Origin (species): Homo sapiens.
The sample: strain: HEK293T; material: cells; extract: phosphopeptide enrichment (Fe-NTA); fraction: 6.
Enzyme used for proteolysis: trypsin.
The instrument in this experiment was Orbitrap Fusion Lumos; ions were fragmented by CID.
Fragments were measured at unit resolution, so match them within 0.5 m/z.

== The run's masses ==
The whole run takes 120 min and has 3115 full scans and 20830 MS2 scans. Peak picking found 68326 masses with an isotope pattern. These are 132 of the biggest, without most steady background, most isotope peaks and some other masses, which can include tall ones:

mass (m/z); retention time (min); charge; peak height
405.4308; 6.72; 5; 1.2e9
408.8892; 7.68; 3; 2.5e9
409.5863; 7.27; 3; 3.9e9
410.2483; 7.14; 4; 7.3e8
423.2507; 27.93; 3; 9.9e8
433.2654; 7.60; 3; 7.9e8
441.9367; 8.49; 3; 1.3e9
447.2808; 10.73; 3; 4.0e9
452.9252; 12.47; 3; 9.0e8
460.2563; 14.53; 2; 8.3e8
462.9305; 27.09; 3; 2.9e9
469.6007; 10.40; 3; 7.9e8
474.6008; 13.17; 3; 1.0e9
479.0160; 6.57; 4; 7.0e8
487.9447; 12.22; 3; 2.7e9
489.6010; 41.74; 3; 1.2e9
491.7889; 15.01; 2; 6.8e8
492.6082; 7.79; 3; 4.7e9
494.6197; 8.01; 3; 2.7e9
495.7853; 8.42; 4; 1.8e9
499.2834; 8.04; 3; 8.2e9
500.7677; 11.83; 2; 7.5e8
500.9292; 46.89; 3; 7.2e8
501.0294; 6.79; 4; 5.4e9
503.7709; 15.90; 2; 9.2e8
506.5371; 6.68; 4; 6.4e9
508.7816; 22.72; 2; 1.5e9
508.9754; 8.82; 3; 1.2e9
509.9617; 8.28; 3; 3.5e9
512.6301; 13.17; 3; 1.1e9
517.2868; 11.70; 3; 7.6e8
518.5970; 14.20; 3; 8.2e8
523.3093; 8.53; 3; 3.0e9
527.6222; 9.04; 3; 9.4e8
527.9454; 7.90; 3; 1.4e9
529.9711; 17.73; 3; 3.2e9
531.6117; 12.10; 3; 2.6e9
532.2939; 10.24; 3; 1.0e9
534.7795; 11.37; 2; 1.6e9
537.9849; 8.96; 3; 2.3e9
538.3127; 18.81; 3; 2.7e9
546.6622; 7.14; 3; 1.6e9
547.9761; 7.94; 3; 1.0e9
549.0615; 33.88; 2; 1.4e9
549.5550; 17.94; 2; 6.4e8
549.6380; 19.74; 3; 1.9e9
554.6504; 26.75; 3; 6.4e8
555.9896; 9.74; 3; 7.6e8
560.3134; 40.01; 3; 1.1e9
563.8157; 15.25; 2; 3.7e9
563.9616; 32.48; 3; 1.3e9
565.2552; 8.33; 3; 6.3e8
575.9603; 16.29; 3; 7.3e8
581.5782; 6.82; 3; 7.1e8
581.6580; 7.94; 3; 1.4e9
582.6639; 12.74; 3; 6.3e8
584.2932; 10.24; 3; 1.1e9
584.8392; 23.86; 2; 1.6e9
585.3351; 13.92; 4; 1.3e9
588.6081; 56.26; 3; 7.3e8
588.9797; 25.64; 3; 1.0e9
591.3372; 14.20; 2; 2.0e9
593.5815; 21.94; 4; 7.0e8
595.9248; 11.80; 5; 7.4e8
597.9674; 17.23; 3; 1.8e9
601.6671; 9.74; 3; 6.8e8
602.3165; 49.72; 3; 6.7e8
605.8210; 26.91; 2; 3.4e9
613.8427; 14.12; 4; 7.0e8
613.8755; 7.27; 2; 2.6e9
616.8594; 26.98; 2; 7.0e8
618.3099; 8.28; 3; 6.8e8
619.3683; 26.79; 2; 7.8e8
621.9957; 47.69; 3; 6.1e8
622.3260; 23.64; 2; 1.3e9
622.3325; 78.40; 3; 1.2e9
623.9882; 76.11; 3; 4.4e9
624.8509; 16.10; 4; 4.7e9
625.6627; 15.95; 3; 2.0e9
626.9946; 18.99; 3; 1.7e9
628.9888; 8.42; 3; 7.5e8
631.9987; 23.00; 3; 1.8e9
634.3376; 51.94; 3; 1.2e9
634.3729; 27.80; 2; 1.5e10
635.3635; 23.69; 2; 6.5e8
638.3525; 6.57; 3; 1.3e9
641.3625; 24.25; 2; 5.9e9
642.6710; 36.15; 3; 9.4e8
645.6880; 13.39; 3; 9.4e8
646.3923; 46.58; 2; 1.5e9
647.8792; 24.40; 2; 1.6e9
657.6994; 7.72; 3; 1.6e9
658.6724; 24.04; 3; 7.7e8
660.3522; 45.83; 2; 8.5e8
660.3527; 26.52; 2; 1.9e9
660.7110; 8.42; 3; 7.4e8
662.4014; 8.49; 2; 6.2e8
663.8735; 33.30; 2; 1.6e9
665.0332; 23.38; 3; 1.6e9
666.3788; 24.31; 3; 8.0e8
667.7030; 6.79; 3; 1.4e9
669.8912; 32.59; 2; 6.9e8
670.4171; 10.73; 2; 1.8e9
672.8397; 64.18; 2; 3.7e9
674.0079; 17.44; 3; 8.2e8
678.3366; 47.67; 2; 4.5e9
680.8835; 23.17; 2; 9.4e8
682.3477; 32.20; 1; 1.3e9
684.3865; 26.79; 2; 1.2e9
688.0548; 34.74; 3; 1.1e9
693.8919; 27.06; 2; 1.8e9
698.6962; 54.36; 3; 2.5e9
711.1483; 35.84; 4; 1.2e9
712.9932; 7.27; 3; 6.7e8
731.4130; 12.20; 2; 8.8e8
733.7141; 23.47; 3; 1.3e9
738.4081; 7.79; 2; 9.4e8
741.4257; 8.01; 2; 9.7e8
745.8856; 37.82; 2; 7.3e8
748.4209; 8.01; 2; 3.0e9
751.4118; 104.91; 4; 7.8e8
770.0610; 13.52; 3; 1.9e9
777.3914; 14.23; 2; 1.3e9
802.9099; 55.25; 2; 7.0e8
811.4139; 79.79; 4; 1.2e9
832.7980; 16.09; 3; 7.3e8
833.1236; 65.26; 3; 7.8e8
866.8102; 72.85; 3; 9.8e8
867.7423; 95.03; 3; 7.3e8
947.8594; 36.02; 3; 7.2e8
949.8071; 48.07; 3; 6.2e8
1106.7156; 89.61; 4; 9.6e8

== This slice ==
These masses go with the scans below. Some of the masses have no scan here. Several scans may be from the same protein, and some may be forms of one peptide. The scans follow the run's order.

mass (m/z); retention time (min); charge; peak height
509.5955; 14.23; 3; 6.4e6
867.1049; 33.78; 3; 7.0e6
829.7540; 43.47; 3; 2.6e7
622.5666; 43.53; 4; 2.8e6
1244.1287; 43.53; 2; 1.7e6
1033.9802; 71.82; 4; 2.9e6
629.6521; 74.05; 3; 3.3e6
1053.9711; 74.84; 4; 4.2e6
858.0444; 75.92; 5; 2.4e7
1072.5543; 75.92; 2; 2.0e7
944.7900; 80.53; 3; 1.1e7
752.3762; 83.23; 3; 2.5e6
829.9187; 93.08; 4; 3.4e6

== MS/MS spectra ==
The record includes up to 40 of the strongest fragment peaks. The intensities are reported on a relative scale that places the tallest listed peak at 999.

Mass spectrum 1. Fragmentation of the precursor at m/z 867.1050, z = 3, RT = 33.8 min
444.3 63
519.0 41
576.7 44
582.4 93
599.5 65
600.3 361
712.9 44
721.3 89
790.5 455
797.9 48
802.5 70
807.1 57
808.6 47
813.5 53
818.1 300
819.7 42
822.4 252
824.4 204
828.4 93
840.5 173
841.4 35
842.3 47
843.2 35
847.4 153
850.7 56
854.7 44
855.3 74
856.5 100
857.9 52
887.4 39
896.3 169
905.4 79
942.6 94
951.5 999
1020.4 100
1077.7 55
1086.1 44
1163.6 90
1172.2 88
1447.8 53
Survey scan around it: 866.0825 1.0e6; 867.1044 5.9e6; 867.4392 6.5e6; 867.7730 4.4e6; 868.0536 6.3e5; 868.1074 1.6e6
Leading candidate: (tmt)-TLSS(ph)PSNRPSGETSVPPPPAVGR
P(correct): 0.80
Other candidates: (tmt)-TLS(ph)SPSNRPSGETSVPPPPAVGR (0.10)
The doubt is over which residue is modified.
Protein: Ataxin-2-like protein (ATXN2L, Q8WWM7)
Labelled peaks (top candidate):
- b2, 444.3
- b4-H3PO4, 600.3
- b12-H3PO4²⁺, 712.9
- y8, 790.5
- y16²⁺, 802.5
- b14-H3PO4²⁺, 807.1
- y17-H2O²⁺, 850.7
- y19-H2O²⁺, 942.6
- y19²⁺, 951.5
- y11, 1077.7
- y15, 1447.8

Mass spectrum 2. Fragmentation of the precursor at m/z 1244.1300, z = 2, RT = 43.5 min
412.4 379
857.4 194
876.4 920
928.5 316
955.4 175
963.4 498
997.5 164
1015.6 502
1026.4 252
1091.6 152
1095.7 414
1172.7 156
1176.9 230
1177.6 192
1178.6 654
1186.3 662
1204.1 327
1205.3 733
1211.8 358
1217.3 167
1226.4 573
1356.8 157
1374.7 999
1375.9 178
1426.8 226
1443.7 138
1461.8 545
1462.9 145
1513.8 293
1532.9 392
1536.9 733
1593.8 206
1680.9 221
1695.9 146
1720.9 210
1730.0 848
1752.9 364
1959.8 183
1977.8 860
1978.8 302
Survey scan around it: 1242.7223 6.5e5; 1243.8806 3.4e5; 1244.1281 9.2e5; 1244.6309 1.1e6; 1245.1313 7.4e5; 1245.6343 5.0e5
Leading candidate: (tmt)-LS(ph)PQGYASPVSQSPQTSSK(tmt)
P(correct): 0.99
Protein: Transcription factor GATA-4 (GATA4, P43694)
Labelled peaks:
- b2-H3PO4, 412.4
- b6-H3PO4, 857.4
- y6, 876.4
- b7-H3PO4, 928.5
- b6, 955.4
- y7, 963.4
- b8-H3PO4, 1015.6
- b7, 1026.4
- y8, 1091.6
- y9, 1178.6
- b10-H3PO4, 1211.8
- y11-H2O, 1356.8
- y11, 1374.7
- y11 iso1, 1375.9
- b12-H3PO4, 1426.8
- y12-H2O, 1443.7
- y12, 1461.8
- y12 iso1, 1462.9
- b13-H3PO4, 1513.8
- y13, 1532.9
- b13-H2O, 1593.8
- y14, 1695.9
- y15, 1752.9
- y17-H2O, 1959.8
- y17, 1977.8
- y17 iso1, 1978.8

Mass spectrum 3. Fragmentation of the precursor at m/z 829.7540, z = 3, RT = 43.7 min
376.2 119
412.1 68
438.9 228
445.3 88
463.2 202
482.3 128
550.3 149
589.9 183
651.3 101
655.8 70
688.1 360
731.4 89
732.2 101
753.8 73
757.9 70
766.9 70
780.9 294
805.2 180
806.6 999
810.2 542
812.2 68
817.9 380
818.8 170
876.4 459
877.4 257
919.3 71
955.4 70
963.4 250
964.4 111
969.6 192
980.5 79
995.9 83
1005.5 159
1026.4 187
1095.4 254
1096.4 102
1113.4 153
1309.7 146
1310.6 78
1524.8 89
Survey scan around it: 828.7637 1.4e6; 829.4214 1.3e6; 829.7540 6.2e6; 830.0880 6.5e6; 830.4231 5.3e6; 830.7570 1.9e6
The same neutral mass as scan 2, in a different charge state and at about the same time. The peaks in common include scan 2's b6, b7, y6 and y7.
Leading candidate: (tmt)-LS(ph)PQGYASPVSQSPQTSSK(tmt)
P(correct): 0.80
Other candidates: (tmt)-LSPQGY(ph)ASPVSQSPQTSSK(tmt) (0.20)
The doubt is over which residue is modified.
Protein: Transcription factor GATA-4 (GATA4, P43694)
Labelled peaks (top candidate):
- y1, 376.2
- b2-H3PO4, 412.1
- y6²⁺, 438.9
- y2, 463.2
- y7²⁺, 482.3
- y3, 550.3
- y9²⁺, 589.9
- y4, 651.3
- b10²⁺, 655.8
- y11²⁺, 688.1
- y12²⁺, 731.4
- b12-H2O²⁺, 753.8
- y13²⁺, 766.9
- b13²⁺, 806.6
- y6, 876.4
- y6 iso1, 877.4
- b15²⁺, 919.3
- b6, 955.4
- y7, 963.4
- y7 iso1, 964.4
- b16²⁺, 969.6
- y17-H2O²⁺, 980.5
- b7, 1026.4
- b8-H2O, 1095.4
- b8, 1113.4
- b10, 1309.7
- b10 iso1, 1310.6
- b12, 1524.8

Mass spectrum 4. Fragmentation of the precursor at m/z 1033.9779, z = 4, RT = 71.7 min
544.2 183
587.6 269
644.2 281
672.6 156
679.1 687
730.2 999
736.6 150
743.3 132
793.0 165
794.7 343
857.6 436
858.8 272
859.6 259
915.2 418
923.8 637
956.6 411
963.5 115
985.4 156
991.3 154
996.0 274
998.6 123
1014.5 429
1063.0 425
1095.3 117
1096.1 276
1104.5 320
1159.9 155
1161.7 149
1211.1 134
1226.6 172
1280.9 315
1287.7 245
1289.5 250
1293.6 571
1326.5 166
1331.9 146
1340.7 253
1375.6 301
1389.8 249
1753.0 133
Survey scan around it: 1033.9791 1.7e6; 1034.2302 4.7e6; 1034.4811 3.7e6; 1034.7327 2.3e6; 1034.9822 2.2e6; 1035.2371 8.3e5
Leading candidate: (tmt)-GVK(tmt)PVFSIGDEEEYDT(ph)DEIDSSSMSDDDRK(tmt)
P(correct): 0.45
Other candidates: (tmt)-GVK(tmt)PVFS(ph)IGDEEEYDTDEIDSSSMSDDDRK(tmt) (0.35); (tmt)-GVK(tmt)PVFSIGDEEEY(ph)DTDEIDSSSMSDDDRK(tmt) (0.10)
The doubt is over which residue is modified.
Protein: TBC1 domain family member 23 (TBC1D23, Q9NUY8)
Labelled peaks (top candidate):
- b6²⁺, 544.2
- b7²⁺, 587.6
- b8²⁺, 644.2
- b9²⁺, 672.6
- y10²⁺, 679.1
- b10²⁺, 730.2
- y11²⁺, 736.6
- b3, 743.3
- y12²⁺, 793.0
- b11²⁺, 794.7
- y13²⁺, 857.6
- y14²⁺, 915.2
- b13²⁺, 923.8
- y15-H3PO4²⁺, 956.6
- y16²⁺ or b15²⁺, 1063.0
- b16-H3PO4²⁺, 1104.5
- y18-H3PO4²⁺, 1159.9
- b17-H3PO4²⁺, 1161.7
- y20-H3PO4²⁺, 1289.5
- b19²⁺, 1331.9

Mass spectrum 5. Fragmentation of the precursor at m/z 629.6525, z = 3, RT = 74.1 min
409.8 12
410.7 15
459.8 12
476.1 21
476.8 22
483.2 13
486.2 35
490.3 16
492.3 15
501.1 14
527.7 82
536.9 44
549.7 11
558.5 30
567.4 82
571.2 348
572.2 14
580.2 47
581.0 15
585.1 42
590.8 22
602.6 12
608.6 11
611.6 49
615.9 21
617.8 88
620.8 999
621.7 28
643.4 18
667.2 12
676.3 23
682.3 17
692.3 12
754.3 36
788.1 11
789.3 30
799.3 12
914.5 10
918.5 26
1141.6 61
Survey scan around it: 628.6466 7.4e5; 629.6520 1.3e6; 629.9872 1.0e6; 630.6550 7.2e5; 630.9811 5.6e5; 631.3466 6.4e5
Leading candidate: (tmt)-VISFIENTST(ph)PVDR
P(correct): 0.80
Other candidates: (tmt)-VISFIENTS(ph)TPVDR (0.05)
The doubt is over which residue is modified.
Protein: TBC1 domain family member 23 (TBC1D23, Q9NUY8)
Labelled peaks (top candidate):
- y8-H2O²⁺, 476.1
- y4, 486.2
- b8-H2O²⁺, 558.5
- b8²⁺, 567.4
- b4, 676.3
- y6, 754.3
- b5, 789.3
- b6, 918.5

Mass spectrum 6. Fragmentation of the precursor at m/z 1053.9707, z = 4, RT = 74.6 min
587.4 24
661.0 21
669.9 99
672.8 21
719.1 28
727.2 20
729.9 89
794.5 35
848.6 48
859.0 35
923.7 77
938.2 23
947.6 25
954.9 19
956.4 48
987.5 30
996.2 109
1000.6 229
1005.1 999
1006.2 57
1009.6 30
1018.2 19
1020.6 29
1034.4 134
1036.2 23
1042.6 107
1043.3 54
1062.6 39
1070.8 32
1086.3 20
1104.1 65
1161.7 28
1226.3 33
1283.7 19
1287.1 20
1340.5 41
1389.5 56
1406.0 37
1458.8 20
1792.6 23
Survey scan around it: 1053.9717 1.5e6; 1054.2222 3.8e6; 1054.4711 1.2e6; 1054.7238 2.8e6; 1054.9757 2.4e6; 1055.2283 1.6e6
Leading candidate: (tmt)-GVK(tmt)PVFSIGDEEEYDT(ph)DEIDSS(ph)SMSDDDRK(tmt)
P(correct): 0.25
Other candidates: (tmt)-GVK(tmt)PVFSIGDEEEYDT(ph)DEIDSSS(ph)MSDDDRK(tmt) (0.25); (tmt)-GVK(tmt)PVFSIGDEEEYDT(ph)DEIDSSSMS(ph)DDDRK(tmt) (0.20); (tmt)-GVK(tmt)PVFSIGDEEEYDT(ph)DEIDS(ph)SSMSDDDRK(tmt) (0.20)
The doubt is over which residue is modified.
Protein: TBC1 domain family member 23 (TBC1D23, Q9NUY8)
Labelled peaks (top candidate):
- b7²⁺, 587.4
- y10-H3PO4²⁺, 669.9
- b9²⁺, 672.8
- b10²⁺ or y16-H2O³⁺, 729.9
- b11²⁺, 794.5
- y13-H3PO4²⁺, 848.6
- b12²⁺, 859.0
- b13²⁺, 923.7
- y6-NH3, 947.6
- b14-H2O²⁺ or y15-H3PO4²⁺, 996.2
- b14²⁺, 1005.1
- y24³⁺, 1043.3
- b15²⁺, 1062.6
- b16-H3PO4²⁺, 1104.1
- b17-H3PO4²⁺, 1161.7
- b18-H3PO4²⁺, 1226.3
- b20-H3PO4²⁺, 1340.5
- b20²⁺, 1389.5
- b10, 1458.8
- b28-H3PO4²⁺, 1792.6

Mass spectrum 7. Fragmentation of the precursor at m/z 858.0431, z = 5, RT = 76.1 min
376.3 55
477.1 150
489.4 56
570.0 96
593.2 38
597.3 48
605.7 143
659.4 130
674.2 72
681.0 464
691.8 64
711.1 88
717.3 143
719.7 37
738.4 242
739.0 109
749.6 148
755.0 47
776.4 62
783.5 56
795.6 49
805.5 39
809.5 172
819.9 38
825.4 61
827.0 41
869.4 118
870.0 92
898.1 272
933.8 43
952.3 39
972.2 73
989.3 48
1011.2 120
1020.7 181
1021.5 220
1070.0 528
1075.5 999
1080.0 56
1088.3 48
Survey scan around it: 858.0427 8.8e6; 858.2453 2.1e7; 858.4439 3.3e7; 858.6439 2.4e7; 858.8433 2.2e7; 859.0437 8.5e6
Leading candidate: (tmt)-EDK(tmt)PPLAPSGGTEGPEQPPPPC(cam)PSQTGS(ph)PPVGLIK(tmt)
P(correct): 0.70
Other candidates: (tmt)-EDK(tmt)PPLAPSGGTEGPEQPPPPC(cam)PS(ph)QTGSPPVGLIK(tmt) (0.10); (tmt)-EDK(tmt)PPLAPSGGTEGPEQPPPPC(cam)PSQT(ph)GSPPVGLIK(tmt) (0.10)
The doubt is over which residue is modified.
Protein: Ataxin-2-like protein (ATXN2L, Q8WWM7)
Labelled peaks (top candidate):
- y1, 376.3
- y7²⁺, 477.1
- y2, 489.4
- b6²⁺, 570.0
- b7²⁺, 605.7
- y4, 659.4
- y13²⁺, 795.6
- b13²⁺, 869.4
- b14²⁺, 898.1
- y17-H3PO4²⁺, 972.2
- b16²⁺, 1011.2
- y18-H3PO4²⁺, 1020.7
- y17²⁺ or y8-H3PO4, 1021.5
- y18²⁺, 1070.0
- b17²⁺, 1075.5

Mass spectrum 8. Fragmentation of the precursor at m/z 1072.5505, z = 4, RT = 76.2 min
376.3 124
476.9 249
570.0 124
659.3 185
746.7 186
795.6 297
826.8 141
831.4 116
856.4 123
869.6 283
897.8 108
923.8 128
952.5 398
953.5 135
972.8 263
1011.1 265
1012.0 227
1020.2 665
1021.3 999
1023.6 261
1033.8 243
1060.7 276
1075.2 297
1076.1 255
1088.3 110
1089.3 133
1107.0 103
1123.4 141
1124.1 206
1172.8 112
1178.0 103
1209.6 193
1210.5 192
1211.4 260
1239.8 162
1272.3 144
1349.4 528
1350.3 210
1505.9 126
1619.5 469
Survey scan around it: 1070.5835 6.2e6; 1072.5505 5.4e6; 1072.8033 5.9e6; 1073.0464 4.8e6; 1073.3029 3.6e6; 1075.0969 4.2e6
Leading candidate: (tmt)-EDK(tmt)PPLAPSGGTEGPEQPPPPC(cam)PSQTGS(ph)PPVGLIK(tmt) with an M+1 precursor
P(correct): 0.55
Other candidates: (tmt)-EDK(tmt)PPLAPSGGTEGPEQPPPPC(cam)PS(ph)QTGSPPVGLIK(tmt) with an M+1 precursor (0.15); (tmt)-EDK(tmt)PPLAPSGGTEGPEQPPPPC(cam)PSQT(ph)GSPPVGLIK(tmt) with an M+1 precursor (0.10); (tmt)-EDK(tmt)PPLAPSGGTEGPEQ(deam)PPPPC(cam)PSQT(ph)GSPPVGLIK(tmt) (0.05)
Protein: Ataxin-2-like protein (ATXN2L, Q8WWM7)
Labelled peaks (top candidate):
- y1, 376.3
- y7²⁺, 476.9
- b6²⁺, 570.0
- y4, 659.3
- y13-H3PO4²⁺ or y12²⁺, 746.7
- b3, 831.4
- b13²⁺, 869.6
- b14²⁺, 897.8
- y15²⁺ or y16-H3PO4²⁺, 923.8
- y7, 952.5
- y7 iso1, 953.5
- b16²⁺, 1011.1
- y17²⁺, 1021.3
- y18-H2O²⁺, 1060.7
- b17²⁺, 1075.2
- b18²⁺, 1123.4
- b7, 1209.6
- b22²⁺, 1349.4

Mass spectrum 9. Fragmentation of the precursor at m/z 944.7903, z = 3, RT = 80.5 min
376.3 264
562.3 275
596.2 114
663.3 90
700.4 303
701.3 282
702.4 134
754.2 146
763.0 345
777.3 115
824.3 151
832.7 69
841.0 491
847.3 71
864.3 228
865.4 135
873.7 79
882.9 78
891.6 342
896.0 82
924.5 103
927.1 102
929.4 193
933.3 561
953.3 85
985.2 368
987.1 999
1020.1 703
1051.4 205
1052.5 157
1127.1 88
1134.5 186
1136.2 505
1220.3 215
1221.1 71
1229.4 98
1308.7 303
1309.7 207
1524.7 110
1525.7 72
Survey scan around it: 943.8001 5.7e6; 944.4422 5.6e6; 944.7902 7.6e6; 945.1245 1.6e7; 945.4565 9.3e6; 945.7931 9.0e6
Leading candidate: (tmt)-SVS(ph)IQNITGVGNDENMSNTWK(tmt)
P(correct): 0.80
Other candidates: (tmt)-S(ph)VSIQNITGVGNDENMSNTWK(tmt) (0.10)
The doubt is over which residue is modified.
Protein: A-kinase anchor protein 13 (AKAP13, Q12802)
Labelled peaks (top candidate):
- y1, 376.3
- y2, 562.3
- y3, 663.3
- y11²⁺, 763.0
- y4, 777.3
- b5, 824.3
- y13-NH3²⁺, 832.7
- y13²⁺, 841.0
- y5-NH3, 847.3
- y5, 864.3
- y5 iso1, 865.4
- y14²⁺, 891.6
- b16²⁺, 985.2
- b7, 1051.4
- b7 iso1, 1052.5
- b19-H2O²⁺, 1127.1
- b8-H2O, 1134.5
- b19²⁺, 1136.2
- b20²⁺, 1229.4
- b10, 1308.7
- b10 iso1, 1309.7
- y11, 1524.7
- y11 iso1, 1525.7

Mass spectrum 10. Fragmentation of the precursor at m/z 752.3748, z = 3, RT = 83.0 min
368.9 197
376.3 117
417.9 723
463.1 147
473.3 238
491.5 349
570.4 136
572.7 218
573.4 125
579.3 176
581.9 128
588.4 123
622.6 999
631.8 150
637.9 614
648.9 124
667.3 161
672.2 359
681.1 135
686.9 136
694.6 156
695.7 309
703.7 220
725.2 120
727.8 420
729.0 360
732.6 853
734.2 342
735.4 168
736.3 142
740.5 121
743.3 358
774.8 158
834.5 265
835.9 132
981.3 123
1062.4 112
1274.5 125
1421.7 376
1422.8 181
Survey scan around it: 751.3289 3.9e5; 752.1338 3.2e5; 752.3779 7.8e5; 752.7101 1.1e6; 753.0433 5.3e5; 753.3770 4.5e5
Leading candidate: (tmt)-NSLEDNSWVFPS(ph)PPK(tmt)
P(correct): 0.98
Protein: 5-azacytidine-induced protein 2 (AZI2, Q9H6S1)
Labelled peaks:
- y5-H3PO4²⁺, 368.9
- y1, 376.3
- y5²⁺, 417.9
- y2, 473.3
- y6²⁺, 491.5
- y3, 570.4
- b8-H2O²⁺, 579.3
- b8²⁺, 588.4
- b9²⁺, 637.9
- y10²⁺, 734.2
- y5, 834.5
- y6, 981.3
- b9, 1274.5
- b10, 1421.7
- b10 iso1, 1422.8

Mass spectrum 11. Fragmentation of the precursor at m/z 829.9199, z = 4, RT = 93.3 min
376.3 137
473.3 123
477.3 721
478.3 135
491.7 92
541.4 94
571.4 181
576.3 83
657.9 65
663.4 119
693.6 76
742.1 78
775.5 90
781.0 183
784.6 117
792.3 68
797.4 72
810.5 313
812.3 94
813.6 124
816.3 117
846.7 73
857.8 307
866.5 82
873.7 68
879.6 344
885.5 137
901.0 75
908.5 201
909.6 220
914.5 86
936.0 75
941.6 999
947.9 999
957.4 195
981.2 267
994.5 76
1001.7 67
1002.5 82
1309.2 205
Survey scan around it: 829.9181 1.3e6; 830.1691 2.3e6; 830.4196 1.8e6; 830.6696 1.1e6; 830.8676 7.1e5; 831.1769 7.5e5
Leading candidate: (tmt)-ELVPDQAVISDSTFSLANS(ph)PGSESVTK(tmt)
P(correct): 0.55
Other candidates: (tmt)-ELVPDQAVIS(ph)DSTFSLANSPGSESVTK(tmt) (0.10); (tmt)-ELVPDQAVISDS(ph)TFSLANSPGSESVTK(tmt) (0.10); (tmt)-ELVPDQAVISDSTFS(ph)LANSPGSESVTK(tmt) (0.05)
The doubt is over which residue is modified.
Protein: A-kinase anchor protein 13 (AKAP13, Q12802), if the peptide is right
Labelled peaks (top candidate):
- y1, 376.3
- y2, 477.3
- y2 iso1, 478.3
- b7²⁺, 491.7
- b8²⁺, 541.4
- b3, 571.4
- y3, 576.3
- y10²⁺, 657.9
- y4, 663.4
- y11²⁺, 693.6
- y5-NH3, 775.5
- b14-H2O²⁺ or y14-H2O²⁺, 857.8
- b14²⁺, 866.5
- y6, 879.6
- b15-H2O²⁺, 901.0
- y15-H2O²⁺, 908.5
- b16-H2O²⁺, 957.4
- b17²⁺, 1002.5

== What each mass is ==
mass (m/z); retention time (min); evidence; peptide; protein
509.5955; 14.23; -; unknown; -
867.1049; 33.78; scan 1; (tmt)-TLSS(ph)PSNRPSGETSVPPPPAVGR (site uncertain); ATXN2L
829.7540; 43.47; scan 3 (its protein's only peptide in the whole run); (tmt)-LS(ph)PQGYASPVSQSPQTSSK(tmt) (site uncertain); GATA4 (rests on one peptide)
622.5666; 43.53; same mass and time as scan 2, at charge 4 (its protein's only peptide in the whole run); (tmt)-LS(ph)PQGYASPVSQSPQTSSK(tmt); GATA4 (rests on one peptide)
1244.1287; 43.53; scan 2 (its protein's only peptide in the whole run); (tmt)-LS(ph)PQGYASPVSQSPQTSSK(tmt); GATA4 (rests on one peptide)
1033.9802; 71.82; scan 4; (tmt)-GVK(tmt)PVFSIGDEEEYDT(ph)DEIDSSSMSDDDRK(tmt) (site uncertain); TBC1D23
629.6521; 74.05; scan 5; (tmt)-VISFIENTST(ph)PVDR (site uncertain); TBC1D23
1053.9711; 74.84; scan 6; (tmt)-GVK(tmt)PVFSIGDEEEYDT(ph)DEIDSS(ph)SMSDDDRK(tmt) (site uncertain); TBC1D23
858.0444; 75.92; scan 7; (tmt)-EDK(tmt)PPLAPSGGTEGPEQPPPPC(cam)PSQTGS(ph)PPVGLIK(tmt) (site uncertain); ATXN2L
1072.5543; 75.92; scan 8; (tmt)-EDK(tmt)PPLAPSGGTEGPEQPPPPC(cam)PSQTGS(ph)PPVGLIK(tmt) with an M+1 precursor (modification uncertain); ATXN2L
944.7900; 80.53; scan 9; (tmt)-SVS(ph)IQNITGVGNDENMSNTWK(tmt) (site uncertain); AKAP13
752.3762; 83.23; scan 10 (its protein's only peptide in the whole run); (tmt)-NSLEDNSWVFPS(ph)PPK(tmt); AZI2 (rests on one peptide)
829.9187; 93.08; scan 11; (tmt)-ELVPDQAVISDSTFSLANS(ph)PGSESVTK(tmt) (uncertain); AKAP13, if the peptide is right

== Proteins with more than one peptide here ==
- Scans 1, 7 and 8: 2 peptides of Ataxin-2-like protein (ATXN2L, Q8WWM7). These scans cover residues 421-443 and 607-641 of its 1075 residues.
- Scans 4, 5 and 6: 2 peptides of TBC1 domain family member 23 (TBC1D23, Q9NUY8). These scans cover residues 505-518 and 547-576 of its 699 residues.